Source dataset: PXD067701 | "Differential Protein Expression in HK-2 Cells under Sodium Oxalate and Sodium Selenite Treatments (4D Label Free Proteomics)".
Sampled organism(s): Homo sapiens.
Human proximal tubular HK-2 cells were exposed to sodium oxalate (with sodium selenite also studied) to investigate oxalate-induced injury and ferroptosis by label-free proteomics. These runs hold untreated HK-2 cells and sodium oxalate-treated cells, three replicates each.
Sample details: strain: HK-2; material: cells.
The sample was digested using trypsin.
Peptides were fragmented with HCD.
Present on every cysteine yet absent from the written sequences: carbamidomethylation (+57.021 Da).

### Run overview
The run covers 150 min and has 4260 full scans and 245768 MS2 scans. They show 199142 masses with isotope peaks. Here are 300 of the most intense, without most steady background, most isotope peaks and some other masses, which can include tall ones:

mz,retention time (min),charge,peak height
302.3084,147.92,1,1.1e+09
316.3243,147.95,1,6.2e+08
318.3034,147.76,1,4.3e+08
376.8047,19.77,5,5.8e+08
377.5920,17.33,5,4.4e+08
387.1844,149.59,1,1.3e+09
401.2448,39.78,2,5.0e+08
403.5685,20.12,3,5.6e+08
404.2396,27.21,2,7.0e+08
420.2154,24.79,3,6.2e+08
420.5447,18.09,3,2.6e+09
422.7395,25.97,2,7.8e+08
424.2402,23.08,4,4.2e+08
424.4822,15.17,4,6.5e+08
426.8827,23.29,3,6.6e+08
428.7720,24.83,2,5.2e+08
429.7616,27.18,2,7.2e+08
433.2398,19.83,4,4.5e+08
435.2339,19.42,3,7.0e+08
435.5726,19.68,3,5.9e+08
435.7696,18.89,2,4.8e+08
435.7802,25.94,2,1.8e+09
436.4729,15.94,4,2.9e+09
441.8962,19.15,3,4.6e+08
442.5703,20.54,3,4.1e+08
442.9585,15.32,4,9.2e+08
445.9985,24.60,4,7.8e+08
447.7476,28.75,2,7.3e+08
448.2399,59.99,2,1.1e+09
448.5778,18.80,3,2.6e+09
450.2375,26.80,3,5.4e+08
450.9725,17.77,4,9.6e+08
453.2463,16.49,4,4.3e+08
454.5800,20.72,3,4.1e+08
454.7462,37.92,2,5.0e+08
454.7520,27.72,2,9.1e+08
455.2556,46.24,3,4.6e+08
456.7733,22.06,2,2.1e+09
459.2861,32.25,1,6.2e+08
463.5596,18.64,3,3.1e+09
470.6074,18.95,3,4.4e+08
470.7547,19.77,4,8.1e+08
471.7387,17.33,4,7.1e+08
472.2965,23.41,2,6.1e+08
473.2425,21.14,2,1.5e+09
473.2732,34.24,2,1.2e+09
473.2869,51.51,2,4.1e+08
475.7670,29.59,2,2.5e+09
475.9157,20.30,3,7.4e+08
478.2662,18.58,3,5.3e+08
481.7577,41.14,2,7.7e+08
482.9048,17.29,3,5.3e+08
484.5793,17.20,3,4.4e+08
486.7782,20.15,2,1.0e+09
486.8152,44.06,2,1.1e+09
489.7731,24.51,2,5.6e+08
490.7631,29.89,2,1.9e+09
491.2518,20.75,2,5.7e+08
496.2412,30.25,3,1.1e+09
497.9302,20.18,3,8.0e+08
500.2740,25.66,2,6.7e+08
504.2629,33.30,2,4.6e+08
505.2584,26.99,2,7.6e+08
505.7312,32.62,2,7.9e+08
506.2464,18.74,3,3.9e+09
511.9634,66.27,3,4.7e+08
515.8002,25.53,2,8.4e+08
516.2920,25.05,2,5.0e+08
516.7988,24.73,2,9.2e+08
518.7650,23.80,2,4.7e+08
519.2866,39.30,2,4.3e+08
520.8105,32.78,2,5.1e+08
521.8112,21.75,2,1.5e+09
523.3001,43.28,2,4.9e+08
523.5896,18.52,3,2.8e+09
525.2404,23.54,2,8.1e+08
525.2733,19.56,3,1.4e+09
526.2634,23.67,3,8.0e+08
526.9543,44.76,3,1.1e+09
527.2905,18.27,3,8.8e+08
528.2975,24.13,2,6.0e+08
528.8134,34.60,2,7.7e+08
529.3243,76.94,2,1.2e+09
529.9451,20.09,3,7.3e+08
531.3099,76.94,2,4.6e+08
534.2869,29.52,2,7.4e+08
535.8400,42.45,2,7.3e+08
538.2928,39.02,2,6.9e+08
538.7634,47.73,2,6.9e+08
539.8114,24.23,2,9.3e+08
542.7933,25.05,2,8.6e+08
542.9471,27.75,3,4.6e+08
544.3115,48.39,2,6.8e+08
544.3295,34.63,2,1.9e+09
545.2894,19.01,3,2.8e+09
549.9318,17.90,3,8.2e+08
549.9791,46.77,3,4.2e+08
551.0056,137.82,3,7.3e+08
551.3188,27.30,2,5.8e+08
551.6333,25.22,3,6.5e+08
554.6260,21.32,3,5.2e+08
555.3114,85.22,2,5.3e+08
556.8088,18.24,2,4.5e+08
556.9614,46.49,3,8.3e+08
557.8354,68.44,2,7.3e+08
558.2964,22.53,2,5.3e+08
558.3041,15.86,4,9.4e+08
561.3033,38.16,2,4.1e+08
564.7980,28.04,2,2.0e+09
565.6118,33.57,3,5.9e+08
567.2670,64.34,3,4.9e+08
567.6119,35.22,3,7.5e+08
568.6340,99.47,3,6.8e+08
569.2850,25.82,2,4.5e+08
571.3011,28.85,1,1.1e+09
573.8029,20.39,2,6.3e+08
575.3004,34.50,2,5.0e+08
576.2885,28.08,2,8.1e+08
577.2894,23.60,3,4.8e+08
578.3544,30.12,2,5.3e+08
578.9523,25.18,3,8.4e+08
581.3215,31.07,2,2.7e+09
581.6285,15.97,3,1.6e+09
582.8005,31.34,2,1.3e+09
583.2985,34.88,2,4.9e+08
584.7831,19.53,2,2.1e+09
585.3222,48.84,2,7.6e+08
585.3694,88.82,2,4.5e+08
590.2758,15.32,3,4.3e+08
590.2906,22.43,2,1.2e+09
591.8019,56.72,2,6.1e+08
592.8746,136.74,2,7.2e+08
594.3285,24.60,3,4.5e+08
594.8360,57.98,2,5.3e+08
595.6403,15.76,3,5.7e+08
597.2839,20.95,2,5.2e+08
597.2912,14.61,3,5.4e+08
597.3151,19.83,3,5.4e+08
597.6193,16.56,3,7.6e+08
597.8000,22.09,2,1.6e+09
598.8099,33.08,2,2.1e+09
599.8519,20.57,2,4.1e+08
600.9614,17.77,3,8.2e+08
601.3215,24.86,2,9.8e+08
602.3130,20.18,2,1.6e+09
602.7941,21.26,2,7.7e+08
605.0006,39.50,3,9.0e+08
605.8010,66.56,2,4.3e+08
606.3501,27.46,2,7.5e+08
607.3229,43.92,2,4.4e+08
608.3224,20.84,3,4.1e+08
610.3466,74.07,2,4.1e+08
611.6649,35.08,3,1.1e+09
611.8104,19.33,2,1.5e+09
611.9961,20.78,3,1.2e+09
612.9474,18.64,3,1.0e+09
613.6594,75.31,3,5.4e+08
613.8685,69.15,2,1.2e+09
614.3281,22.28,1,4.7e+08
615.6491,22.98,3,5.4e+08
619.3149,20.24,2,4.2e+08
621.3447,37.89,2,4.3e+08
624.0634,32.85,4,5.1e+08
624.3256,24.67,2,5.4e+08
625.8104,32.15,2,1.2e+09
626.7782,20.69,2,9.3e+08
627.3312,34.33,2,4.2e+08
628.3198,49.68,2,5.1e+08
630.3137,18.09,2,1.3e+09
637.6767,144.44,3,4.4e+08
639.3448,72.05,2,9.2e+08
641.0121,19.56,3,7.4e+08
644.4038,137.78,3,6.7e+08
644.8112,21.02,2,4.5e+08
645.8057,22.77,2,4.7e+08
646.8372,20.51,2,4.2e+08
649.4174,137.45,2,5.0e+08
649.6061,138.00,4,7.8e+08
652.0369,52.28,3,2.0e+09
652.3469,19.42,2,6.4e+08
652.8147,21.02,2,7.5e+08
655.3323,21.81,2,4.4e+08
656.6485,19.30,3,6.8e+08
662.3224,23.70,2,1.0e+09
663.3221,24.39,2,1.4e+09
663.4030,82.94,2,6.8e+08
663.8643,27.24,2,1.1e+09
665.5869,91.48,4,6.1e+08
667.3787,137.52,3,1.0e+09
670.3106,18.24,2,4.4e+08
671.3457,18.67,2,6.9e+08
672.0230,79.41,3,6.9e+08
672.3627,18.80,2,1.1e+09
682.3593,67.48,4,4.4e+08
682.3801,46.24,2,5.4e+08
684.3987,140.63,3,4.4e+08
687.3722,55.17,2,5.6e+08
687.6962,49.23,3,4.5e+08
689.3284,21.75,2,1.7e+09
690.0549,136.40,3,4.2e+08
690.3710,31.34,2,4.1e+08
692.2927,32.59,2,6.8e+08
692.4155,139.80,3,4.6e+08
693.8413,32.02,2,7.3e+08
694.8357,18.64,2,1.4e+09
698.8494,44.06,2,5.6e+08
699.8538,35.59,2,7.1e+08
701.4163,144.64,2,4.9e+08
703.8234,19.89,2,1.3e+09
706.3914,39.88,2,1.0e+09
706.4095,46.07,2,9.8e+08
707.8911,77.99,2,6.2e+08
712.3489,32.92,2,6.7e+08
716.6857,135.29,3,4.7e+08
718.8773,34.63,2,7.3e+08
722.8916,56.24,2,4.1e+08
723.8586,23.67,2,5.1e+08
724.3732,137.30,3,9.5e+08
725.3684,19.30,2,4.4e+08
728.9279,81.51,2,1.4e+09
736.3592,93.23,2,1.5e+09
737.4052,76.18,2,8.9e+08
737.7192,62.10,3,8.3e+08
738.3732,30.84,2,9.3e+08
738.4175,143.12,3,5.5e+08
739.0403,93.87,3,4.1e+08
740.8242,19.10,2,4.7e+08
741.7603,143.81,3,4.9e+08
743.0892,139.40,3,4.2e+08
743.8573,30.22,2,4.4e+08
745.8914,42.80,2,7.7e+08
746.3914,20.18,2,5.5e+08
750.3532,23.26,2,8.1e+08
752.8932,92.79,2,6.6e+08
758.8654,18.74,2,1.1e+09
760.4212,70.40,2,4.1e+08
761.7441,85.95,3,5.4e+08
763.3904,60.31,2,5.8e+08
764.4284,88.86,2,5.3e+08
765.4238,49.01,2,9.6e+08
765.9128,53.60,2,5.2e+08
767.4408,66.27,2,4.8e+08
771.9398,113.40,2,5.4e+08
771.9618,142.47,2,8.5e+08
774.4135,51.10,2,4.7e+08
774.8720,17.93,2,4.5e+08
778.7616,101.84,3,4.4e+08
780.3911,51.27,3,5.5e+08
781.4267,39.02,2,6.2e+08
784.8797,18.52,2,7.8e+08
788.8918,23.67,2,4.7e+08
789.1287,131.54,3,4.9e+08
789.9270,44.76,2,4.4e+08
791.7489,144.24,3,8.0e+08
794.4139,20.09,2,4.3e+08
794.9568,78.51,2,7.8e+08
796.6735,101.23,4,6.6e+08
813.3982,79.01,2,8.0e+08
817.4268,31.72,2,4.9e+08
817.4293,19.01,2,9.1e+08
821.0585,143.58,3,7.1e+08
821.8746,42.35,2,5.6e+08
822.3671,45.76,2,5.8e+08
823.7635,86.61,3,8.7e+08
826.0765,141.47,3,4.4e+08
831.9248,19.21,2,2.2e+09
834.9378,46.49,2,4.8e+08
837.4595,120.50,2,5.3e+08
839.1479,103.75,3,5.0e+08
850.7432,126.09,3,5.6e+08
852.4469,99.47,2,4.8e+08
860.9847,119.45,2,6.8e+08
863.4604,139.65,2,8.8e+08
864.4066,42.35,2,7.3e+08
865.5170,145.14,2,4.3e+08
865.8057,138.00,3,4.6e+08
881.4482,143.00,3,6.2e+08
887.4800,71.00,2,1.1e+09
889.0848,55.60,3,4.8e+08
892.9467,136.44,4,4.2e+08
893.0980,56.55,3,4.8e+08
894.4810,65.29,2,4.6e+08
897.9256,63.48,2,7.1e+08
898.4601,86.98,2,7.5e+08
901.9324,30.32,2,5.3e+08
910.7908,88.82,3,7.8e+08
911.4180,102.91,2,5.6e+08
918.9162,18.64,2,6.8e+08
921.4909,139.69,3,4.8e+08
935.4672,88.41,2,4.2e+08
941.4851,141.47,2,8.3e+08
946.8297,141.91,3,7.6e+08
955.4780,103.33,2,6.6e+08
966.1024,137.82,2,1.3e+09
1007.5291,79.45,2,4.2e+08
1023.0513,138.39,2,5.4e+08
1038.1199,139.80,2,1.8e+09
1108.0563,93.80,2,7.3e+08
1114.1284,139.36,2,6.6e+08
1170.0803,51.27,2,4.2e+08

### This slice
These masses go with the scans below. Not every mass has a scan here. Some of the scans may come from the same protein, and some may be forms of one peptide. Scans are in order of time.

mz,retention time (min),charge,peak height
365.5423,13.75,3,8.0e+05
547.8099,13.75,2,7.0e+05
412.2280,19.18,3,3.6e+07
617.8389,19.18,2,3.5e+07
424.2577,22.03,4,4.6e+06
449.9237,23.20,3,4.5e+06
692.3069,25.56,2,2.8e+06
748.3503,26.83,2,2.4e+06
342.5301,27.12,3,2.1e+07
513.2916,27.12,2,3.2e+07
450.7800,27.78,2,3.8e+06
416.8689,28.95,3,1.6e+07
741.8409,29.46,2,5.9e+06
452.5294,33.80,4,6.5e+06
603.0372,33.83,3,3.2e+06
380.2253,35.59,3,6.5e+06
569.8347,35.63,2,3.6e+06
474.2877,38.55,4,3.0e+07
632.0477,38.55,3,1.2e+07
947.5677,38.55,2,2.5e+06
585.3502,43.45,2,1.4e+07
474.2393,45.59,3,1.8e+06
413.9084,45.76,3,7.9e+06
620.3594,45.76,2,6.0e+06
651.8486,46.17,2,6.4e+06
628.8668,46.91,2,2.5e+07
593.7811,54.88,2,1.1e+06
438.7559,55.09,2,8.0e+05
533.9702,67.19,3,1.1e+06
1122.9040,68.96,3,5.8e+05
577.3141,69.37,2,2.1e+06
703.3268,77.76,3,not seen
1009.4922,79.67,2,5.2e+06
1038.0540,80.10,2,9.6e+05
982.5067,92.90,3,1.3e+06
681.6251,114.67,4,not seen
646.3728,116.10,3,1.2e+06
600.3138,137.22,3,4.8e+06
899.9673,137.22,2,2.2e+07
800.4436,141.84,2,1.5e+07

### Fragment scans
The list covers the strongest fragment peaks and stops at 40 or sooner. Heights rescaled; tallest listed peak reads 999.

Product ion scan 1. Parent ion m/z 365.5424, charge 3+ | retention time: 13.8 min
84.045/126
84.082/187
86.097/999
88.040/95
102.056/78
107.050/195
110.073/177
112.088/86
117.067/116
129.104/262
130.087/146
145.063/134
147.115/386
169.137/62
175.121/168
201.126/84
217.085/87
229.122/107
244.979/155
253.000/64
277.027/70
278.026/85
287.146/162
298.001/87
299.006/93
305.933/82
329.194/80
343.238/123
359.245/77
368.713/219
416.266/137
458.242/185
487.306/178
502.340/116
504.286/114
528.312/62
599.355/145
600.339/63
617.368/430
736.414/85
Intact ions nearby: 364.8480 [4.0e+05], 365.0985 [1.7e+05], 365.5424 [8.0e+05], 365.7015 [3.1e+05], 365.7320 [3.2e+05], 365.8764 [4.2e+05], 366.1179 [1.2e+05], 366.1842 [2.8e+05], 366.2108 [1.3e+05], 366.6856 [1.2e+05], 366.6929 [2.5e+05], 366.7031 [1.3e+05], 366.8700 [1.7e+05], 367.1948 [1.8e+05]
Identified fragments: 147.115 (y1 +K), 343.238 (y3 +PV), 528.312 (y5 +GQ), 599.355 (y6 +A), 736.414 (y7 +H), 368.713 (y7^2), 504.286 (y10^2 +GTI), 145.063 (b2 +SG), 129.104 (y1-18), 130.087 (y1-17), 117.067 (a2), 84.045 (Q-17 immonium), 84.082 (K-17 immonium), 86.097 (L/I immonium), 110.073 (H immonium)
Match: SGTIHAGQPVK [0.99]

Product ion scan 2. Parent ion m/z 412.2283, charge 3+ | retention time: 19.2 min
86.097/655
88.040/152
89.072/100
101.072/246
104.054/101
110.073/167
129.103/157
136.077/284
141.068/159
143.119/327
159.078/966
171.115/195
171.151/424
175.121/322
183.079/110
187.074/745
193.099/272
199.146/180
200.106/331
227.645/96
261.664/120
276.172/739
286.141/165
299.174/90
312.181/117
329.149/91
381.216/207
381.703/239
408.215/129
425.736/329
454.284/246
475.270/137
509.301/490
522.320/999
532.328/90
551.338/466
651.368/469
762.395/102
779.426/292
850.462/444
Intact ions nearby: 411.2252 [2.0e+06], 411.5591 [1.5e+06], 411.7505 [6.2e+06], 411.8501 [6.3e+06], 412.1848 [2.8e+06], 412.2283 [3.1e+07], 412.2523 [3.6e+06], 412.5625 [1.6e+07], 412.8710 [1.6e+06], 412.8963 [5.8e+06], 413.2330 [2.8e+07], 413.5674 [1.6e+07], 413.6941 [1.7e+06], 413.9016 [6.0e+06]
Identified fragments: 175.121 (y1 +R), 312.181 (y2 +H), 522.320 (y4 +PL), 261.664 (y4^2), 651.368 (y5 +E), 779.426 (y6 +Q), 850.462 (y7 +A), 425.736 (y7^2), 475.270 (y8^2 +V), 187.074 (b2 +DA), 286.141 (b3 +V), 762.395 (y6-17), 381.703 (y6-17^2), 88.040 (a1), 159.078 (a2), 143.119 (int. AV-28), 171.115 (int. AV), 171.151 (int. VV-28), 199.146 (int. VV), 200.106 (int. AQ), 299.174 (int. VAQ), 329.149 (int. AQE), 86.097 (L/I immonium), 101.072 (Q immonium), 110.073 (H immonium)
Match: DAVVAQEPLHR [0.99]

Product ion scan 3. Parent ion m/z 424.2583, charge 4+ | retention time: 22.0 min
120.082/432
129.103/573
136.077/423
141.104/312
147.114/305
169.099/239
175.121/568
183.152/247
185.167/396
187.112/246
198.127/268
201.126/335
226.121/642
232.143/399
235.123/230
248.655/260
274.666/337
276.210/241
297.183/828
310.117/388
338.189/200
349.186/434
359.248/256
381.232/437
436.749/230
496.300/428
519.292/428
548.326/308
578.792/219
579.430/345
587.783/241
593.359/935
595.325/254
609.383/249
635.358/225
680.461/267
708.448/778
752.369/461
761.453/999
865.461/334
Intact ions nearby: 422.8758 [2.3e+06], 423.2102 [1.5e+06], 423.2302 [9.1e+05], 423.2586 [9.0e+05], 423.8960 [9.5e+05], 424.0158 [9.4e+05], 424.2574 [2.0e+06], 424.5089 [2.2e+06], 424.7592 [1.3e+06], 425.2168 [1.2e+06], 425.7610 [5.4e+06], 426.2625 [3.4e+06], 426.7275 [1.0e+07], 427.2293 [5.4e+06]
Identified fragments: 175.121 (y1 +R), 359.248 (y3 +LA), 496.300 (y4 +H), 248.655 (y4^2), 593.359 (y5 +P), 297.183 (y5^2), 761.453 (y7 +PA), 381.232 (y7^2), 708.448 (b6), 436.749 (y8-17^2), 185.167 (a2)
Match: VIRPLEPQPAPHLAR [0.90]

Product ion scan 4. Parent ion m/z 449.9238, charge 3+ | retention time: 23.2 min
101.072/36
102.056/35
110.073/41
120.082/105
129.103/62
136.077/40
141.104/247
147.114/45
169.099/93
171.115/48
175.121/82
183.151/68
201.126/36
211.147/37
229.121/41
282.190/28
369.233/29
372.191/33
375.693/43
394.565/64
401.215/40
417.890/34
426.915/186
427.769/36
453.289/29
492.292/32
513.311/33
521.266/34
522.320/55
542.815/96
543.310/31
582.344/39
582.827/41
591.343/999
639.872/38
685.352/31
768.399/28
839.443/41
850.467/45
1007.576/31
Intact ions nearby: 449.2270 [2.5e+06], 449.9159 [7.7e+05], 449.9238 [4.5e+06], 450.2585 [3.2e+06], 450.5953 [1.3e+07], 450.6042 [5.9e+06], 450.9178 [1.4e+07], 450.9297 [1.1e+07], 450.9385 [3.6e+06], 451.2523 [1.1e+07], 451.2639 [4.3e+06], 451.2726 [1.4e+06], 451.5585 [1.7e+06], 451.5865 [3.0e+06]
Identified fragments: 175.121 (y1 +R), 522.320 (y4 +PLH), 850.467 (y7 +AQE), 229.121 (b2 +LD), 201.126 (a2), 101.072 (Q immonium), 102.056 (E immonium), 110.073 (H immonium)
Match: LDAVVAQEPLHR [0.35]

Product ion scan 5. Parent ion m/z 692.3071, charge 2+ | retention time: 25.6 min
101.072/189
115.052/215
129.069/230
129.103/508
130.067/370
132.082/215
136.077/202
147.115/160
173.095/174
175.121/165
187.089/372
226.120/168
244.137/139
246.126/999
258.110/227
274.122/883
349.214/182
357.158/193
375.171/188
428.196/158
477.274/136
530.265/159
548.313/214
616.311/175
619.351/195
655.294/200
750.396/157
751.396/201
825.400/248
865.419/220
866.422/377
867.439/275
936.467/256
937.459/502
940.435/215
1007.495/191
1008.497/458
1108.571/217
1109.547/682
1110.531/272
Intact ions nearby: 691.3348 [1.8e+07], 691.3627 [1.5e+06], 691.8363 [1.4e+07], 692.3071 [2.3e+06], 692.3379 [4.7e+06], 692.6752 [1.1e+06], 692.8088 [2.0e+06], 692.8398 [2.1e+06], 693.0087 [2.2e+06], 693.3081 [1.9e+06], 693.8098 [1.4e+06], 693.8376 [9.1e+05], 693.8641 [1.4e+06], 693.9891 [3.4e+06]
Identified fragments: 175.121 (y1 +R), 655.294 (y5), 825.400 (y7 +GI), 940.435 (y8 +D), 129.069 (b2 +GA), 258.110 (b3 +E), 101.072 (a2), 136.077 (Y immonium)
Match: GAEDADGIDMAYR [0.80]

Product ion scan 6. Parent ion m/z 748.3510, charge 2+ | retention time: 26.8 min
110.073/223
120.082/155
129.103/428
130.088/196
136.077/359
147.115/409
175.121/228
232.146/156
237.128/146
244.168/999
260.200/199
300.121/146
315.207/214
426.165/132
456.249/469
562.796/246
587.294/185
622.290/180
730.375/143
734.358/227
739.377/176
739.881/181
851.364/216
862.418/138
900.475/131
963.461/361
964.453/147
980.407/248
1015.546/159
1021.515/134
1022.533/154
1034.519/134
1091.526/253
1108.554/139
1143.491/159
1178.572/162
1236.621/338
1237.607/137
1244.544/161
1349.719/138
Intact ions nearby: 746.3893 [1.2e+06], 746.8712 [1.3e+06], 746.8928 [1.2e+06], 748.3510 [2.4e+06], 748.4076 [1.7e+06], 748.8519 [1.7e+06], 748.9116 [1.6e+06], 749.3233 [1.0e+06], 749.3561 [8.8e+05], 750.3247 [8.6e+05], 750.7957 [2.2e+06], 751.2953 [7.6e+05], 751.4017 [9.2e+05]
Identified fragments: 147.115 (y1 +K), 244.168 (y2 +P), 456.249 (y4 +PD), 587.294 (y5 +M), 734.358 (y6 +F), 862.418 (y7 +Q), 963.461 (y8 +T), 1034.519 (y9 +A), 1091.526 (y10 +G), 1178.572 (y11 +S), 129.103 (y1-18), 130.088 (y1-17), 300.121 (b3-18), 120.082 (F immonium)
Match: ESTSGATQFMPDPK [0.99]

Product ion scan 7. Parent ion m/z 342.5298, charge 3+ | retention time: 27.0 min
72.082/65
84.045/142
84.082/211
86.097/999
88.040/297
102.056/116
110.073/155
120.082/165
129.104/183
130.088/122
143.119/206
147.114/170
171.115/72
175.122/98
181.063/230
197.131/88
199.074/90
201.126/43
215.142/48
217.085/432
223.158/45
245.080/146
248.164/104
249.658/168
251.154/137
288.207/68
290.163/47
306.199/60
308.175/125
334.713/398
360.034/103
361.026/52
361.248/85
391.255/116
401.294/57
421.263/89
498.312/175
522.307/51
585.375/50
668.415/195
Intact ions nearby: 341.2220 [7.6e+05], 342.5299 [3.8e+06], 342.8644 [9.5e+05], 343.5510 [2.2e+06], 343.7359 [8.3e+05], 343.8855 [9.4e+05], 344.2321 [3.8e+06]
Identified fragments: 147.114 (y1 +K), 248.164 (y2 +T), 361.248 (y3 +L), 498.312 (y4 +H), 249.658 (y4^2), 306.199 (y5^2 +I), 668.415 (y6 +G), 334.713 (y6^2), 391.255 (y7^2 +L), 245.080 (b2 +DE), 129.104 (y1-18), 130.088 (y1-17), 88.040 (a1), 217.085 (a2), 143.119 (int. LG-28), 171.115 (int. LG), 197.131 (int. LT-18), 215.142 (int. LT), 223.158 (int. IH-28), 251.154 (int. IH), 308.175 (int. GIH), 421.263 (int. LGIH), 84.045 (E-18 immonium), 84.082 (K-17 immonium), 86.097 (L/I immonium), 102.056 (E immonium), 110.073 (H immonium)
Match: DELGIHLTK [0.99]

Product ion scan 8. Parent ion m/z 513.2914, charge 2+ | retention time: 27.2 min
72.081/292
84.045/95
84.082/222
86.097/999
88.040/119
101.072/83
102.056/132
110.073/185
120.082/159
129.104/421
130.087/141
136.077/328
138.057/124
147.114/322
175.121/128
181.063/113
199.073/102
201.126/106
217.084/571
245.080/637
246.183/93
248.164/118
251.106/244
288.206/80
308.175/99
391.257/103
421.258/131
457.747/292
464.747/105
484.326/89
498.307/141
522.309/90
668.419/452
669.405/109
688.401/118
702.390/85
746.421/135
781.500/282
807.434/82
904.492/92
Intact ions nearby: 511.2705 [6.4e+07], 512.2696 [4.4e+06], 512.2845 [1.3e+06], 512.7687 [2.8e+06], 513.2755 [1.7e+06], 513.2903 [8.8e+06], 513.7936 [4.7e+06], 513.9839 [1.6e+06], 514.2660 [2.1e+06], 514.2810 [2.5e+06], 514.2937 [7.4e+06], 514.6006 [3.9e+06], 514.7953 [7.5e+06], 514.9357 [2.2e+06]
The same neutral mass as scan 7, at another charge and at about the same time. The peaks in common include scan 7's b2, y1, y2, y4, y6 and y7^2.
Identified fragments: 147.114 (y1 +K), 248.164 (y2 +T), 498.307 (y4 +HL), 668.419 (y6 +GI), 781.500 (y7 +L), 391.257 (y7^2), 245.080 (b2 +DE), 129.104 (y1-18), 130.087 (y1-17), 88.040 (a1), 217.084 (a2), 308.175 (int. GIH), 84.045 (E-18 immonium), 84.082 (K-17 immonium), 86.097 (L/I immonium), 102.056 (E immonium), 110.073 (H immonium)
Match: DELGIHLTK [0.99]

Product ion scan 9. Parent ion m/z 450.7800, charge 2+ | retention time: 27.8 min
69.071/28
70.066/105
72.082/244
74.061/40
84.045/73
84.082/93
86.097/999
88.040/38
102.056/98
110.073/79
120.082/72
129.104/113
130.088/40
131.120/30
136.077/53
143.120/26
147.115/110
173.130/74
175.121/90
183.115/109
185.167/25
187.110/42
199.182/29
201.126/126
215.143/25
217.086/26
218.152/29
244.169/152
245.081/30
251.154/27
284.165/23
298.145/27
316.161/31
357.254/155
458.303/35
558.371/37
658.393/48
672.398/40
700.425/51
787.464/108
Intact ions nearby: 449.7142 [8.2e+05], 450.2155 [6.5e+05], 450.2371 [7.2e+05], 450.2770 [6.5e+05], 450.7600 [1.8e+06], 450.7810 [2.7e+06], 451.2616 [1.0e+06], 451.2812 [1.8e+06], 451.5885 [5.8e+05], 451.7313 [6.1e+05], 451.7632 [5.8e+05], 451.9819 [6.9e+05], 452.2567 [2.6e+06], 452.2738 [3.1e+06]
Identified fragments: 147.115 (y1 +K), 357.254 (y3 +PL), 700.425 (y6 +TIE), 787.464 (y7 +S), 201.126 (b2 +LS), 129.104 (y1-18), 130.088 (y1-17), 183.115 (b2-18), 284.165 (b3-18), 173.130 (a2), 215.143 (int. TI), 70.066 (P immonium), 74.061 (T immonium), 84.045 (E-18 immonium), 84.082 (K-17 immonium), 86.097 (L/I immonium), 102.056 (E immonium)
Match: LSTIEPLK [0.45]; alternatively ISTLEPLK [0.45]

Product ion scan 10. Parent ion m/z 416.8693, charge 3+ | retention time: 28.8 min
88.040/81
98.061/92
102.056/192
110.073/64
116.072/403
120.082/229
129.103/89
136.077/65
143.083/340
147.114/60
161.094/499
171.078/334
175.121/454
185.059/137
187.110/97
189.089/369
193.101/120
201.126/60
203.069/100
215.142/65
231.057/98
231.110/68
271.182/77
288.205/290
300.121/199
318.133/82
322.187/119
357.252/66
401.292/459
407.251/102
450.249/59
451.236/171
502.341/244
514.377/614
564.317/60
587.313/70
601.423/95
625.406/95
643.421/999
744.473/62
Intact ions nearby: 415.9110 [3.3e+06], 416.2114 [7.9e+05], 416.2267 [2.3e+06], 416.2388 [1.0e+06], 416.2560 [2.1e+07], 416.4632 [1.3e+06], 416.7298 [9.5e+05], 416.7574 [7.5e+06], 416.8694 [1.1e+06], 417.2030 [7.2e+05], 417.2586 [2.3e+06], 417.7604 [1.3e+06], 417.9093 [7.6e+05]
Identified fragments: 175.121 (y1 +R), 450.249 (y4 +AFG), 587.313 (y5 +H), 231.057 (b2 +DD), 88.040 (a1), 203.069 (a2), 110.073 (H immonium), 120.082 (F immonium)
Match: DDGVQFHAFGR [0.45]

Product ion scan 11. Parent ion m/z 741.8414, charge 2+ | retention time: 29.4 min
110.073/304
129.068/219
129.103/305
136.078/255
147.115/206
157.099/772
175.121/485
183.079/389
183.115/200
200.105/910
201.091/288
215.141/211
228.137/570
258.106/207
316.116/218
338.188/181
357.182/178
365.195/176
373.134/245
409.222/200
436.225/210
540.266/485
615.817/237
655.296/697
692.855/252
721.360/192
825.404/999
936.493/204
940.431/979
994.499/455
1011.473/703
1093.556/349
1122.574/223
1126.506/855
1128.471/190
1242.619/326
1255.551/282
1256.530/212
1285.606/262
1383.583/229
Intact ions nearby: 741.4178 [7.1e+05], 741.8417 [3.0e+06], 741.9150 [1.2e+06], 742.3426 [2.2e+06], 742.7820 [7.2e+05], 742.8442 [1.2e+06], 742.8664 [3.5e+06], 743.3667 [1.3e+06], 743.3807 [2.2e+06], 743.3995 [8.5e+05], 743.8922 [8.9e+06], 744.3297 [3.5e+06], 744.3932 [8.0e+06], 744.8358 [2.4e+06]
Identified fragments: 175.121 (y1 +R), 338.188 (y2 +Y), 409.222 (y3 +A), 540.266 (y4 +M), 655.296 (y5 +D), 825.404 (y7 +GI), 940.431 (y8 +D), 1011.473 (y9 +A), 1126.506 (y10 +D), 1255.551 (y11 +E), 157.099 (b2 +VG), 228.137 (b3 +A), 357.182 (b4 +E), 129.103 (a2), 129.068 (int. GA), 183.079 (int. AE-18), 201.091 (int. AE), 316.116 (int. AED), 136.078 (Y immonium)
Match: VGAEDADGIDMAYR [0.99]

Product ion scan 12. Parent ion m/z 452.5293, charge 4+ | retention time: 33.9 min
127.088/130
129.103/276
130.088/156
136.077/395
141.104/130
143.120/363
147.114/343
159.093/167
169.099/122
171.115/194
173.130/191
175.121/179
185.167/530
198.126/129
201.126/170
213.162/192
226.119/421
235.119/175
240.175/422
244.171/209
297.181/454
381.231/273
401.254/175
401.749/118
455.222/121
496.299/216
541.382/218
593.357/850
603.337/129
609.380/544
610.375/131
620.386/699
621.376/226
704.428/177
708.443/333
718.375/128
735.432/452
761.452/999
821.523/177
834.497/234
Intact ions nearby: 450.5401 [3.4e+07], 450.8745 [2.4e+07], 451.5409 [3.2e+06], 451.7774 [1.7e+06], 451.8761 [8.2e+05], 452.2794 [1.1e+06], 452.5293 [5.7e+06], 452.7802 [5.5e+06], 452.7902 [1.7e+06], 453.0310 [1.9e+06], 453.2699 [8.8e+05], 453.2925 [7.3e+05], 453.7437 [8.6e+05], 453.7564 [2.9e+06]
Relative to scan 3, the neutral mass is about 113.08 Da heavier. The peaks in common include scan 3's y1, y4, y5, y5^2, y7 and y7^2. Shifted by that mass: that scan's b6 to 821.523 (b7 here).
Identified fragments: 175.121 (y1 +R), 496.299 (y4 +HLA), 593.357 (y5 +P), 297.181 (y5^2), 761.452 (y7 +PA), 381.231 (y7^2), 213.162 (b2 +IV), 821.523 (b7), 185.167 (a2)
Match: IVIRPLEPQPAPHLAR [0.90]

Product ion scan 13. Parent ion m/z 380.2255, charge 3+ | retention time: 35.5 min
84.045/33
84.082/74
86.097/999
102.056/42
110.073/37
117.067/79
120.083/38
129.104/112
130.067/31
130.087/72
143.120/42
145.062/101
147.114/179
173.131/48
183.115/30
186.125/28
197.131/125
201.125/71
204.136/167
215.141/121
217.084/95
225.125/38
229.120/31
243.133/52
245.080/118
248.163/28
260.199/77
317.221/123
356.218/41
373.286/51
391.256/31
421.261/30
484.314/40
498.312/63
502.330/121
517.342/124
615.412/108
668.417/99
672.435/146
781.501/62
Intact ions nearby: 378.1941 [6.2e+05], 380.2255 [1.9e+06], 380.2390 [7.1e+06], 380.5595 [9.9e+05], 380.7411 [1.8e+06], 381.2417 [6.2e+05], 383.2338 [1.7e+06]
Against scan 8, the neutral mass is about 113.09 Da heavier. The peaks in common include that scan's y1, y2, y4, y6, y7 and y7^2.
Identified fragments: 147.114 (y1 +K), 248.163 (y2 +T), 498.312 (y4 +HL), 668.417 (y6 +GI), 781.501 (y7 +L), 391.256 (y7^2), 229.120 (b2 +LD), 129.104 (y1-18), 130.087 (y1-17), 201.125 (a2), 197.131 (int. LT-18), 215.141 (int. LT), 217.084 (int. DE-28), 245.080 (int. DE), 421.261 (int. LGIH), 84.045 (E-18 immonium), 84.082 (K-17 immonium), 86.097 (L/I immonium), 102.056 (E immonium), 110.073 (H immonium)
Match: LDELGIHLTK [0.99]

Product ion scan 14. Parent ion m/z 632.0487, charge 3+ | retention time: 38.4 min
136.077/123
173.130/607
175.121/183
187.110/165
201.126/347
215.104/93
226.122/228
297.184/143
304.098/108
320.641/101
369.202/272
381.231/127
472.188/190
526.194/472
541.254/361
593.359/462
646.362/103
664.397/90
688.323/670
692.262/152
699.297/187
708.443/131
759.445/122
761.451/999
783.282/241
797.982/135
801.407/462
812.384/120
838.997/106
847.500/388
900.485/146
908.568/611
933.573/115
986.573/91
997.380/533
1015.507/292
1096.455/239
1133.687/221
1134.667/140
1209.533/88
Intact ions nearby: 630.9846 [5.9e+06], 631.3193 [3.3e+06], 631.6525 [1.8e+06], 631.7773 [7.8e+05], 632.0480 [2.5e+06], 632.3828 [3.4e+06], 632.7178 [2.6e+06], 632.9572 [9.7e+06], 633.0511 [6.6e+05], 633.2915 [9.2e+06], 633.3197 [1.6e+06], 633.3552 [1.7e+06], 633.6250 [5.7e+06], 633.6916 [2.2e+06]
Relative to scan 12, this peptide measures about 87.04 Da heavier. Recurring here: that scan's y1, y5, y5^2, y7 and y7^2. Shifted by that mass: that scan's b7 to 908.568 (b8 here).
Identified fragments: 175.121 (y1 +R), 593.359 (y5), 297.184 (y5^2), 664.397 (y6 +A), 761.451 (y7 +P), 381.231 (y7^2), 986.573 (y9 +PQ), 797.982 (y14^2), 847.500 (y15^2 +V), 201.126 (b2 +SI), 908.568 (b8), 1133.687 (b10 +PQ), 838.997 (y15-17^2), 759.445 (b14-18^2), 173.130 (a2), 226.122 (int. PQ)
Match: SIVIRPLEPQPAPHLAR [0.90]
Apparently also in the isolation window: HDGSEPCVDVLFGDGHR (3+, m/z 632.96): 369.202 (y3), 526.194 (b5), 541.254 (y5), 688.323 (y6), 783.282 (b7), 801.407 (y7), 900.485 (y8), 997.380 (b9), 1015.507 (y9), 1096.455 (b10), 1209.533 (b11)

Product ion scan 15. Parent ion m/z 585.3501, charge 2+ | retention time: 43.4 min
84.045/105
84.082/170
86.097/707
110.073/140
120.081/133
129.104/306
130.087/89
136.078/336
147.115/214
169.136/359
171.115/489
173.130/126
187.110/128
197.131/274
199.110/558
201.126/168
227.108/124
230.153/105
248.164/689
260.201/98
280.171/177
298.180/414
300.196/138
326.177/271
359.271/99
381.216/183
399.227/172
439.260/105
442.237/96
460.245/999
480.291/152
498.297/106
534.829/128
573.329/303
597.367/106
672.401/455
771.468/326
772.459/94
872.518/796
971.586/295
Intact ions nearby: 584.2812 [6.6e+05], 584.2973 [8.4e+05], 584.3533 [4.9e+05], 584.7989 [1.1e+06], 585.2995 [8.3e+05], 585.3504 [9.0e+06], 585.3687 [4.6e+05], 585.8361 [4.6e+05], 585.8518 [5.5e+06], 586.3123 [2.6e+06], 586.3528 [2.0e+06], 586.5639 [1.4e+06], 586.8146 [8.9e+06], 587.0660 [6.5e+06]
Identified fragments: 147.115 (y1 +K), 248.164 (y2 +T), 460.245 (y4 +PD), 573.329 (y5 +L), 672.401 (y6 +V), 771.468 (y7 +V), 872.518 (y8 +T), 971.586 (y9 +V), 534.829 (y10^2 +P), 199.110 (b2 +TP), 298.180 (b3 +V), 399.227 (b4 +T), 498.297 (b5 +V), 597.367 (b6 +V), 129.104 (y1-18), 130.087 (y1-17), 230.153 (y2-18), 442.237 (y4-18), 280.171 (b3-18), 381.216 (b4-18), 480.291 (b5-18), 171.115 (a2), 169.136 (int. PV-28), 173.130 (int. VT-28), 197.131 (int. PV), 201.126 (int. VT), 300.196 (int. VTV), 326.177 (int. LPD), 84.082 (K-17 immonium), 86.097 (L/I immonium)
Match: TPVTVVLPDTK [0.99]

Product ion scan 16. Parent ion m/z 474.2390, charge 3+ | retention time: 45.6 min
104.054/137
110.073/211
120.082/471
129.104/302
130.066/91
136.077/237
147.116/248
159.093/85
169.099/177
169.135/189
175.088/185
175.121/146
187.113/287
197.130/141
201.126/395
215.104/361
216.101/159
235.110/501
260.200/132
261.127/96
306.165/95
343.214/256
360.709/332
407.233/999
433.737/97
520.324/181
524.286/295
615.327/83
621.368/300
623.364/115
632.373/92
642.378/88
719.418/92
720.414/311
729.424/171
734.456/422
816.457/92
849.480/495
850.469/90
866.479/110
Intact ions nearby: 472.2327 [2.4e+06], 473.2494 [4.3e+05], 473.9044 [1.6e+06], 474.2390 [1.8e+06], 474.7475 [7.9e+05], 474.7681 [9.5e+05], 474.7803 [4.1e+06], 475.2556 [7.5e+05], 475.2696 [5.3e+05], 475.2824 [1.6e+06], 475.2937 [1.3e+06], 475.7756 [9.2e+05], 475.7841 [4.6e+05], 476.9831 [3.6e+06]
Identified fragments: 632.373 (y5), 729.424 (y6 +P), 816.457 (y7 +S), 104.054 (M immonium)
Match: CSEEVSPMQLIK [0.90]

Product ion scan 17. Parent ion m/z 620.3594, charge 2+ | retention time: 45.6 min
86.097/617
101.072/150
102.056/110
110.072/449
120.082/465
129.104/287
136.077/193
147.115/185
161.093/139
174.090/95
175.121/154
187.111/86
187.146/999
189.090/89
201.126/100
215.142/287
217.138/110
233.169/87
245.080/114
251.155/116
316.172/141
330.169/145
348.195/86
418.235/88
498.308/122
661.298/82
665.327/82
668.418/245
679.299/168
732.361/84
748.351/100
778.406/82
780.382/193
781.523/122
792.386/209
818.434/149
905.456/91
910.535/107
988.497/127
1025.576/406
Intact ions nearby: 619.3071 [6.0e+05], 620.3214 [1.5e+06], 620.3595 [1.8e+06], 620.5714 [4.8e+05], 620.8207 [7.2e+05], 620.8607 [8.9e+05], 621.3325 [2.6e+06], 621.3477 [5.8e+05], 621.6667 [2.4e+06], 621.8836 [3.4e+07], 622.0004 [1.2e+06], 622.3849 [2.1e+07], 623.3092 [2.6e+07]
Relative to scan 13, this peptide measures about 101.05 Da heavier. Shared peaks include that scan's y1, y4 and y6. Shifted by that mass: scan 13's b2 to 330.169 (b3 here).
Identified fragments: 147.115 (y1 +K), 498.308 (y4 +HLT), 668.418 (y6 +GI), 910.535 (y8 +EL), 1025.576 (y9 +D), 215.142 (b2 +TL), 330.169 (b3 +D), 129.104 (y1-18), 187.146 (a2), 245.080 (int. DE), 251.155 (int. IH), 86.097 (L/I immonium), 102.056 (E immonium), 110.072 (H immonium)
Match: TLDELGIHLTK [0.99]

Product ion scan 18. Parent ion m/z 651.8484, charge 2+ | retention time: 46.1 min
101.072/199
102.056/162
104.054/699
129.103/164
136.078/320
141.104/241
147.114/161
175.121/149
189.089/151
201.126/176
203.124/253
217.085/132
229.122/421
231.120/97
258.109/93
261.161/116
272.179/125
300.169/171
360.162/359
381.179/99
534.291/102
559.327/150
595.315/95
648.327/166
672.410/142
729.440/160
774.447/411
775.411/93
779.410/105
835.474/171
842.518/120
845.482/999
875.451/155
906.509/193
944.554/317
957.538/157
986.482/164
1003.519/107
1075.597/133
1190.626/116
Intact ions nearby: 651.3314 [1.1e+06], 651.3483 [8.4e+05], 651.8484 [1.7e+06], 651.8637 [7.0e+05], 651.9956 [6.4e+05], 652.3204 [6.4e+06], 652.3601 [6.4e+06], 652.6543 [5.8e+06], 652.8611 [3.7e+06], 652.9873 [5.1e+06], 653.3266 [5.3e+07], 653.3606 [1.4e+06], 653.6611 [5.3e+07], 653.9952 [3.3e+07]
Identified fragments: 147.114 (y1 +K), 648.327 (y6), 875.451 (y8 +NL), 1003.519 (y9 +Q), 300.169 (b2 +IW), 129.103 (y1-18), 986.482 (y9-17), 272.179 (a2), 101.072 (Q immonium)
Match: IWQNLGLDDTK [0.80]

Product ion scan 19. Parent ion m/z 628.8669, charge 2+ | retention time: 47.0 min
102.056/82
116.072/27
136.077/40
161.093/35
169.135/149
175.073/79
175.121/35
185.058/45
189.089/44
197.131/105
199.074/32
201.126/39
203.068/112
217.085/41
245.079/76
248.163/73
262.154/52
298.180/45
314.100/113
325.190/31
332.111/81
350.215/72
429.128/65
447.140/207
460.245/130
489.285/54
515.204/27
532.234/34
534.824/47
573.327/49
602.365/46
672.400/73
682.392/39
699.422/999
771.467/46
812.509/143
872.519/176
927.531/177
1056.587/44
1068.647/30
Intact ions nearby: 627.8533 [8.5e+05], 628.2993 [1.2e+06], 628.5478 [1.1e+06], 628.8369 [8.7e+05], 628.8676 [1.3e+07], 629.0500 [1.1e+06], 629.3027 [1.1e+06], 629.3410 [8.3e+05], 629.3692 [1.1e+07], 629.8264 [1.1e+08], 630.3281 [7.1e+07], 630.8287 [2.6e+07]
Against scan 15, the neutral mass is about 87.03 Da heavier. Shared peaks include that scan's y2, y4, y5, y6, y7, y8 and y10^2.
Identified fragments: 248.163 (y2 +TK), 460.245 (y4 +PD), 573.327 (y5 +L), 672.400 (y6 +V), 771.467 (y7 +V), 872.519 (y8 +T), 1068.647 (y10 +PV), 534.824 (y10^2), 189.089 (b2 +ST), 161.093 (a2)
Match: STPVTVVLPDTK [0.99]

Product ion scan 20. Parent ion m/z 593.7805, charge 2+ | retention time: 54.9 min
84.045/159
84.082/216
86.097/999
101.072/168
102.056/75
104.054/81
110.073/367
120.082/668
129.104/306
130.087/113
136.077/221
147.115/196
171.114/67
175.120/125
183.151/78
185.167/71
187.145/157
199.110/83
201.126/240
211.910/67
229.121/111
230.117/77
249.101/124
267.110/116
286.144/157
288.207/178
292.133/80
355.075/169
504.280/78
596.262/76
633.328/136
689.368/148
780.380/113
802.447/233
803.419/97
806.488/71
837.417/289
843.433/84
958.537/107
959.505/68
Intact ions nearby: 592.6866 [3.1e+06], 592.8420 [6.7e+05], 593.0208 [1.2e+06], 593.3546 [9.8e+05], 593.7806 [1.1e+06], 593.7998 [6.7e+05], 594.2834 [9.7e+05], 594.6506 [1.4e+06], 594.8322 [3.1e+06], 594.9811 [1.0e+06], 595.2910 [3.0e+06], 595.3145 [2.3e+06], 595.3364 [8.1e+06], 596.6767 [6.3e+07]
Identified fragments: 175.120 (y1 +R), 288.207 (y2 +L), 504.280 (y4 +TD), 633.328 (y5 +E), 780.380 (y6 +F), 837.417 (y7 +G), 292.133 (int. SFG), 84.045 (E-18 immonium), 86.097 (L/I immonium), 102.056 (E immonium), 120.082 (F immonium)
Match: DSFGFETDLR [0.99]

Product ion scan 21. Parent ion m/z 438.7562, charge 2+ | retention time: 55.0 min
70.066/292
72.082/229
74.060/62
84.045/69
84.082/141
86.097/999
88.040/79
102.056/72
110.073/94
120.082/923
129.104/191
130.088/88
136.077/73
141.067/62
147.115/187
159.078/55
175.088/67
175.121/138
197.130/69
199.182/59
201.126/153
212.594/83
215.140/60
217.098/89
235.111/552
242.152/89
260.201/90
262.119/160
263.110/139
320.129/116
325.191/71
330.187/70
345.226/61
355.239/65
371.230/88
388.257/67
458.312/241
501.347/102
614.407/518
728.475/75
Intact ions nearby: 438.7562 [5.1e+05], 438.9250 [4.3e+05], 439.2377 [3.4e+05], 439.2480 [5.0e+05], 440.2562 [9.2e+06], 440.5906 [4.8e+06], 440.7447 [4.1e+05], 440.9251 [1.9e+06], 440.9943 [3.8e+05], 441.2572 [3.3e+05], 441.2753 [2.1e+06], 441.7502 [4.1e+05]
Identified fragments: 175.121 (y1 +R), 345.226 (y3 +AV), 458.312 (y4 +L), 614.407 (y6 +GV), 263.110 (b2 +DF), 320.129 (b3 +G), 88.040 (a1), 235.111 (a2), 72.082 (V immonium), 86.097 (L/I immonium), 120.082 (F immonium)
Match: DFGVLAVR [0.98]

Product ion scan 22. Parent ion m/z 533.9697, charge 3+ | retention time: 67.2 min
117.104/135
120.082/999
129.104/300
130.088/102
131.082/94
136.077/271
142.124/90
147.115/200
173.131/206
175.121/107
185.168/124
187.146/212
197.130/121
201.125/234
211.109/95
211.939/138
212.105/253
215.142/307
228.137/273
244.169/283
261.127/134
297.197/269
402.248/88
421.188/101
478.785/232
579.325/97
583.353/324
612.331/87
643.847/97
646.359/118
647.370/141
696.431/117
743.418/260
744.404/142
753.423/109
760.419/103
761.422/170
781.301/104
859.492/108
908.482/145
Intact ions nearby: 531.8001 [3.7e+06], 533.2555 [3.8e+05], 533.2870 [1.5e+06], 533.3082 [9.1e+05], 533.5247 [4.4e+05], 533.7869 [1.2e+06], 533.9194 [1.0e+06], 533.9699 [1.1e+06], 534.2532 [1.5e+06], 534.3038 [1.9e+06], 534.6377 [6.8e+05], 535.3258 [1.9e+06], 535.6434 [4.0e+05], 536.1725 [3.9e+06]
Identified fragments: 147.115 (y1 +K), 753.423 (y6), 579.325 (y9^2 +YLQ), 643.847 (y10^2 +E), 215.142 (b2 +IT), 129.104 (y1-18), 130.088 (y1-17), 197.130 (b2-18), 187.146 (a2), 136.077 (Y immonium)
Match: ITVEYLQHIVEQK [0.90]

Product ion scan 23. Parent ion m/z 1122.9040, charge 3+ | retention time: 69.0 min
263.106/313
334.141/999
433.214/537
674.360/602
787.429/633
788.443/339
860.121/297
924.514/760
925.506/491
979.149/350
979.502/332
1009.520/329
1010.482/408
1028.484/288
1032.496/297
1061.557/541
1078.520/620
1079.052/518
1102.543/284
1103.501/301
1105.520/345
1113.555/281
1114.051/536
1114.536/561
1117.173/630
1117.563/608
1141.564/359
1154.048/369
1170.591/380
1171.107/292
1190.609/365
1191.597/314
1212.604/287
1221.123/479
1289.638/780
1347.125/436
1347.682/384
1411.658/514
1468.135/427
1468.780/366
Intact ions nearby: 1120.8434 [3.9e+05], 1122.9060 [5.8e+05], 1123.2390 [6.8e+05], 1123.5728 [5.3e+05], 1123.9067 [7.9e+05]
Identified fragments: 674.360 (y6), 787.429 (y7 +L), 924.514 (y8 +H), 1061.557 (y9 +H), 1190.609 (y10 +E), 1009.520 (y17^2), 1113.555 (y19^2 +AH), 263.106 (b2 +DF), 334.141 (b3 +A), 433.214 (b4 +V), 1028.484 (b9), 1141.564 (b10 +L), 1212.604 (b11 +A), 1032.496 (b18^2), 1347.125 (b23^2), 1010.482 (b9-18), 1114.051 (y19^2 isotope)
Match: DFAVLEDHTLAHSLQEQEIEHHLASNVQR [0.90]

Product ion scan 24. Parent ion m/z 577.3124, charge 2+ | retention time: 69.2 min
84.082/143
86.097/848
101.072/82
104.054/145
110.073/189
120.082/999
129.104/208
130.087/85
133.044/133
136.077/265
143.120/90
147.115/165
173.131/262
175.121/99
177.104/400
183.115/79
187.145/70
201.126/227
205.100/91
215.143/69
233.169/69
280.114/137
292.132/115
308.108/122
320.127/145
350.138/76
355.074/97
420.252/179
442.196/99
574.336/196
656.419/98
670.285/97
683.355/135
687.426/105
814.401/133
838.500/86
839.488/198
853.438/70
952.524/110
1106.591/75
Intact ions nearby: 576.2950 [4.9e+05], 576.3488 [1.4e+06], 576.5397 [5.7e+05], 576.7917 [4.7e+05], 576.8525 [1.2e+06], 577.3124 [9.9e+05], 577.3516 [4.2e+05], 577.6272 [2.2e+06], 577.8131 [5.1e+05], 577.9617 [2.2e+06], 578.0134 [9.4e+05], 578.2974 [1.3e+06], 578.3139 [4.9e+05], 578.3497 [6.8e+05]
Identified fragments: 175.121 (y1 +R), 574.336 (y5), 687.426 (y6 +I), 205.100 (b2 +FG), 320.127 (b3 +D), 177.104 (a2), 292.132 (a3), 187.145 (int. IT-28), 215.143 (int. IT), 86.097 (L/I immonium), 120.082 (F immonium)
Match: FGDFITLANR [0.99]

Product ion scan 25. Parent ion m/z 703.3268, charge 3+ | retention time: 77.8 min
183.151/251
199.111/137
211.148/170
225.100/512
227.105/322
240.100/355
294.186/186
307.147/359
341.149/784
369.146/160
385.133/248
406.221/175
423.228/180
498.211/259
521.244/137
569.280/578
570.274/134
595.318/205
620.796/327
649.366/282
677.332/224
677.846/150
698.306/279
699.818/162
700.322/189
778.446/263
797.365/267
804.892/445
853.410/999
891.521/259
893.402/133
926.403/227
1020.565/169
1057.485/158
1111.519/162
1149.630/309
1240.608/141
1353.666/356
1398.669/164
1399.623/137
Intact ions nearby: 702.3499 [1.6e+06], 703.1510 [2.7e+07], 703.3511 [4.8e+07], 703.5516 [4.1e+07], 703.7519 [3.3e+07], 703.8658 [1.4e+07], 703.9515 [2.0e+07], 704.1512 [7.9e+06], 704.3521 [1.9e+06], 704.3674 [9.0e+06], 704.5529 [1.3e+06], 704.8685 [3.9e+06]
Identified fragments: 294.186 (y2 +FK), 423.228 (y3 +E), 1240.608 (y10), 620.796 (y10^2)
Match: NEQDFYAAVDDFRNEFK [0.60]
Apparently also in the isolation window: SHCIAEVEKDAIPENLPPLTADFAEDKDVCK (5+, m/z 703.15): 225.100 (b2), 498.211 (b4), 797.365 (b7), 893.402 (y7), 926.403 (b8)

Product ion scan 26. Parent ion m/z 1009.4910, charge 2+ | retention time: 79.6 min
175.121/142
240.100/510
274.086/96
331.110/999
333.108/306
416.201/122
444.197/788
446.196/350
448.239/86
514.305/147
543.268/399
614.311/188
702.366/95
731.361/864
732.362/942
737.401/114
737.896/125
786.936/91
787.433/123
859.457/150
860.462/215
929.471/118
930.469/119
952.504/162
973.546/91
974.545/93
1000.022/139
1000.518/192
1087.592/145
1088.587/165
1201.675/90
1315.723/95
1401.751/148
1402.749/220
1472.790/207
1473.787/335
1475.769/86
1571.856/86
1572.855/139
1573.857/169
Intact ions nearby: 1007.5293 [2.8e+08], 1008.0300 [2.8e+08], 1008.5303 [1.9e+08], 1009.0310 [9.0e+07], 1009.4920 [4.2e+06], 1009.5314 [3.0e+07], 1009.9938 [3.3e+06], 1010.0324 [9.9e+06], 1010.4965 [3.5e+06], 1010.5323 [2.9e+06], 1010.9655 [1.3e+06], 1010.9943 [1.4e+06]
Identified fragments: 175.121 (y1 +R), 514.305 (y4 +PEI)
Match: TCFVDCLIEQTHPEIR [0.60]

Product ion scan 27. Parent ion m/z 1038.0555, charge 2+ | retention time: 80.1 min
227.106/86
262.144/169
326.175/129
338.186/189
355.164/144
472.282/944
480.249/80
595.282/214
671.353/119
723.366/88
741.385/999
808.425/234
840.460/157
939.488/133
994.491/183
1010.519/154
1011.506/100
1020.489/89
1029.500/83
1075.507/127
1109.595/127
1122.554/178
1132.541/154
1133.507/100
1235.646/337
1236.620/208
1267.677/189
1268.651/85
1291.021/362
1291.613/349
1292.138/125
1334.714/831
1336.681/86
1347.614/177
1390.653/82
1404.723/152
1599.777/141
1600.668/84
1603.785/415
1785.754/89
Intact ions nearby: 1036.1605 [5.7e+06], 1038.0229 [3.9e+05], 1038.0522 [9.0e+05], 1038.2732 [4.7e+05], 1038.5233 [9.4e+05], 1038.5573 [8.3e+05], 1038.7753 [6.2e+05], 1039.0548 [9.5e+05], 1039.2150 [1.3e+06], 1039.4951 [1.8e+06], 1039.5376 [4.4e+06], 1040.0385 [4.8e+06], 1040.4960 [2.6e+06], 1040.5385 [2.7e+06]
Identified fragments: 262.144 (y2 +DK), 472.282 (y4 +PL), 741.385 (y7 +PGD), 840.460 (y8 +V), 1267.677 (y11 +WQI), 1404.723 (y12 +H), 671.353 (b6), 808.425 (b7 +H), 994.491 (b8 +W), 1122.554 (b9 +Q), 1235.646 (b10 +I), 1334.714 (b11 +V), 1603.785 (b14 +PGD), 723.366 (y7-18), 326.175 (int. DPL), 480.249 (int. PGDPL), 595.282 (int. PGDPLD)
Match: SLSVFHHWQIVPGDPLDK [0.90]

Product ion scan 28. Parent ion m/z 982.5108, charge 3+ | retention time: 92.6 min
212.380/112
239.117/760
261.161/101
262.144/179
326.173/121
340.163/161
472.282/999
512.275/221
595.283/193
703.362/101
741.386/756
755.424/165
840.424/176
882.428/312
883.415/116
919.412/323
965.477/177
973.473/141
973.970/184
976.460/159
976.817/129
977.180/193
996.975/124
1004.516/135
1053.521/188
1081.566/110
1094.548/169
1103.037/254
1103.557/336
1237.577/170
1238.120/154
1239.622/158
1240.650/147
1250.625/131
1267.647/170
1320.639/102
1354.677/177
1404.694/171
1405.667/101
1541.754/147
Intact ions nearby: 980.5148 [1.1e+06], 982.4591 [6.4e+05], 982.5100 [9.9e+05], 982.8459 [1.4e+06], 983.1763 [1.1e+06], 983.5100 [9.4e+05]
Relative to scan 27, this peptide measures about 870.41 Da heavier. Shared peaks include that scan's y2, y4 and y7. Shifted by that mass: that scan's b6 to 1541.754 (b14 here).
Identified fragments: 262.144 (y2 +DK), 472.282 (y4 +PL), 741.386 (y7 +PGD), 1267.647 (y11), 1239.622 (y22^2), 239.117 (b2 +TH), 340.163 (b3 +T), 1404.694 (b13), 1541.754 (b14 +H), 996.975 (b17^2 +HWQ), 1053.521 (b18^2 +I), 1103.037 (b19^2 +V), 1250.625 (y11-17), 1094.548 (b19-17^2), 976.817 (parent-17^3), 326.173 (int. DPL)
Match: THTQGQAFSLSVFHHWQIVPGDPLDK [0.90]

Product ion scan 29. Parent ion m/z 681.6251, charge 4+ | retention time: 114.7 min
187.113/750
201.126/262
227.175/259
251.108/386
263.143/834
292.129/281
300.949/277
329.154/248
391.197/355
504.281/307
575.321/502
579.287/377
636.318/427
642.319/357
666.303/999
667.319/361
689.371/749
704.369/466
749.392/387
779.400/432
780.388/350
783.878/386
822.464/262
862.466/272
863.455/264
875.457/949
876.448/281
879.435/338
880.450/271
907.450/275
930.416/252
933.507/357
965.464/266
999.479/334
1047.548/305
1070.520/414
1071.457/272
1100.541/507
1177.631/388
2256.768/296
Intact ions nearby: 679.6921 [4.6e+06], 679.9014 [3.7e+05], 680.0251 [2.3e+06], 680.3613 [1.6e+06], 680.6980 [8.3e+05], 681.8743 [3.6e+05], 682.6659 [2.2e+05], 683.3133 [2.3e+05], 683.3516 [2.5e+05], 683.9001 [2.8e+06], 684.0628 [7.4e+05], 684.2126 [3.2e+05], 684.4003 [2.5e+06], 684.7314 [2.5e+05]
Identified fragments: 666.303 (y6), 779.400 (y7 +I), 907.450 (y8 +Q), 1070.520 (y9 +Y), 636.318 (b6), 749.392 (b7 +I), 862.466 (b8 +L), 933.507 (b9 +A), 1047.548 (b10 +N), 689.371 (y12-18^2)
Match: ANHAELILANPSPVLIYQISSSETR [0.90]

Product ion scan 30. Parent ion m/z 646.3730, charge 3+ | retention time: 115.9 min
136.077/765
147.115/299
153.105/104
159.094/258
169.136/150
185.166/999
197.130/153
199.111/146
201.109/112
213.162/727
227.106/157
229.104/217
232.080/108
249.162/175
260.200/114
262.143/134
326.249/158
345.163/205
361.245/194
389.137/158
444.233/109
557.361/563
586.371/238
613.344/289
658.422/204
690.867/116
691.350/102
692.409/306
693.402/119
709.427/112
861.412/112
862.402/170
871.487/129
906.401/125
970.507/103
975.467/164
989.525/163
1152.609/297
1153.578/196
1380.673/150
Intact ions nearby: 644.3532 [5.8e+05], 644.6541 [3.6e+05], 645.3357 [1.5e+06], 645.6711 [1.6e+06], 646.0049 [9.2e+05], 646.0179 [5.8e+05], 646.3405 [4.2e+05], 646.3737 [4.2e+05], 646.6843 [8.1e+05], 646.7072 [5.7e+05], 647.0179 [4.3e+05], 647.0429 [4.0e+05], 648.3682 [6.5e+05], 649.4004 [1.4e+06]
Identified fragments: 147.115 (y1 +K), 262.143 (y2 +D), 871.487 (y7), 613.344 (y16^3), 197.130 (b2 +VP), 169.136 (a2)
Match: VPELQGLVTEHVFLLDK [0.90]

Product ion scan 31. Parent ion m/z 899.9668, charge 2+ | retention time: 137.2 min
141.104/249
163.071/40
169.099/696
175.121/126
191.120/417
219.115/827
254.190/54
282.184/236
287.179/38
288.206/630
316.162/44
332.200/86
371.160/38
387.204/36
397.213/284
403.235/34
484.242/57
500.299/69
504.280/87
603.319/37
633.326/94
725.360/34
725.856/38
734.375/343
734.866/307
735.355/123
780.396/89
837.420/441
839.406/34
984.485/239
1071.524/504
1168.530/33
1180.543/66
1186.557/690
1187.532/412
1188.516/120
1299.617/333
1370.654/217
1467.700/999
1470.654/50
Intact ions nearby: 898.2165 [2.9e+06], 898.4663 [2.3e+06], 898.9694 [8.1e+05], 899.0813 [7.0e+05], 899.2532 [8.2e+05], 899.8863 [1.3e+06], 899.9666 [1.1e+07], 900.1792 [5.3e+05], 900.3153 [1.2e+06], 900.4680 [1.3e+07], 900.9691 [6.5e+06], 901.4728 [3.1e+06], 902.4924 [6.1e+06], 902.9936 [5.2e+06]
Compared with scan 20, the neutral mass is about 612.37 Da heavier. The peaks in common include that scan's y1, y2, y4, y5, y6 and y7.
Identified fragments: 175.121 (y1 +R), 288.206 (y2 +L), 403.235 (y3 +D), 504.280 (y4 +T), 633.326 (y5 +E), 780.396 (y6 +F), 837.420 (y7 +G), 984.485 (y8 +F), 1071.524 (y9 +S), 1186.557 (y10 +D), 1299.617 (y11 +I), 1370.654 (y12 +A), 734.375 (y13^2 +P), 219.115 (b2 +AF), 332.200 (b3 +I), 500.299 (b5 +PA), 484.242 (y8-17^2), 1168.530 (y10-18), 725.360 (y13-18^2), 725.856 (y13-17^2), 191.120 (a2), 141.104 (int. PA-28), 169.099 (int. PA), 282.184 (int. IPA), 397.213 (int. PAID)
Match: AFIPAIDSFGFETDLR [0.99]

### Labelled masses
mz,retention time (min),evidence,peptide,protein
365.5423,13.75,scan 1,SGTIHAGQPVK,EFTUD2
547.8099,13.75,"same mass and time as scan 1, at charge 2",SGTIHAGQPVK,EFTUD2
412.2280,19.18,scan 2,DAVVAQEPLHR,EFTUD2
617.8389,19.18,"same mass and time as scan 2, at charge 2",DAVVAQEPLHR,EFTUD2
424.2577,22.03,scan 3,VIRPLEPQPAPHLAR,EFTUD2
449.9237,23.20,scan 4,LDAVVAQEPLHR (only a guess),"EFTUD2, if the peptide is right"
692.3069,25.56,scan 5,GAEDADGIDMAYR (uncertain),"AARS1, if the peptide is right"
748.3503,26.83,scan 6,ESTSGATQFMPDPK,APOOL
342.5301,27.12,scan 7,DELGIHLTK,EFTUD2
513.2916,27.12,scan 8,DELGIHLTK,EFTUD2
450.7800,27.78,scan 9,LSTIEPLK (I or L uncertain),ANP32A (or a close relative)
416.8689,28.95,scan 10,DDGVQFHAFGR (only a guess),"EFTUD2, if the peptide is right"
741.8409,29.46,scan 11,VGAEDADGIDMAYR,AARS1
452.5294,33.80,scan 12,IVIRPLEPQPAPHLAR,EFTUD2
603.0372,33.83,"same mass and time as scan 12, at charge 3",IVIRPLEPQPAPHLAR,EFTUD2
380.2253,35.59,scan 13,LDELGIHLTK,EFTUD2
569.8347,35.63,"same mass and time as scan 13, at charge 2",LDELGIHLTK,EFTUD2
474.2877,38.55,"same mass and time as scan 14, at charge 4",SIVIRPLEPQPAPHLAR,EFTUD2
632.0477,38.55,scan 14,SIVIRPLEPQPAPHLAR,EFTUD2
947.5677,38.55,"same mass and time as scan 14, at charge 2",SIVIRPLEPQPAPHLAR,EFTUD2
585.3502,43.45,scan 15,TPVTVVLPDTK,EFTUD2
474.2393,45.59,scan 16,CSEEVSPMQLIK,RNF213
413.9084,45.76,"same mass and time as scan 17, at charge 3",TLDELGIHLTK,EFTUD2
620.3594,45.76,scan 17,TLDELGIHLTK,EFTUD2
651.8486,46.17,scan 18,IWQNLGLDDTK (uncertain),"AARS1, if the peptide is right"
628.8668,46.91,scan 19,STPVTVVLPDTK,EFTUD2
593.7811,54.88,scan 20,DSFGFETDLR,EFTUD2
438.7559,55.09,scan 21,DFGVLAVR,RNF213
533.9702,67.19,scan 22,ITVEYLQHIVEQK,RNF213
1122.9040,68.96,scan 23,DFAVLEDHTLAHSLQEQEIEHHLASNVQR,CCDC50
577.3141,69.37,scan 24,FGDFITLANR,SQLE
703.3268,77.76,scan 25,NEQDFYAAVDDFRNEFK (uncertain),"ECT2, if the peptide is right"
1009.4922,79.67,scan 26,TCFVDCLIEQTHPEIR (uncertain),"EFTUD2, if the peptide is right"
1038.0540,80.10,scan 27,SLSVFHHWQIVPGDPLDK,EFTUD2
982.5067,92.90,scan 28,THTQGQAFSLSVFHHWQIVPGDPLDK,EFTUD2
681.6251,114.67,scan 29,ANHAELILANPSPVLIYQISSSETR,SQLE
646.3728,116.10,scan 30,VPELQGLVTEHVFLLDK,RNF213
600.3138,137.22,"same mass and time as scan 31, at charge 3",AFIPAIDSFGFETDLR,EFTUD2
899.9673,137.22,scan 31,AFIPAIDSFGFETDLR,EFTUD2
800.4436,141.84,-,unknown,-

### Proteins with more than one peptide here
- Scans 1, 2, 3, 7, 8, 12, 13, 14, 15, 17, 19, 20, 27, 28 and 31: 14 peptides of 116 kDa U5 small nuclear ribonucleoprotein component (EFTUD2, Q15029). These scans cover residues 183-194, 395-405, 498-508, 793-803 and 873-931 of its 972 residues. Scans 4, 10 and 26 may belong here too.
- Scans 16, 21, 22 and 30: 4 peptides of E3 ubiquitin-protein ligase RNF213 (RNF213, Q63HN8). These scans cover residues 1174-1181, 3008-3019, 3941-3957 and 4747-4759 of its 5207 residues.
- Scans 24 and 29: 2 peptides of Squalene monooxygenase (SQLE, Q14534). These scans cover residues 17-26 and 319-343 of its 574 residues.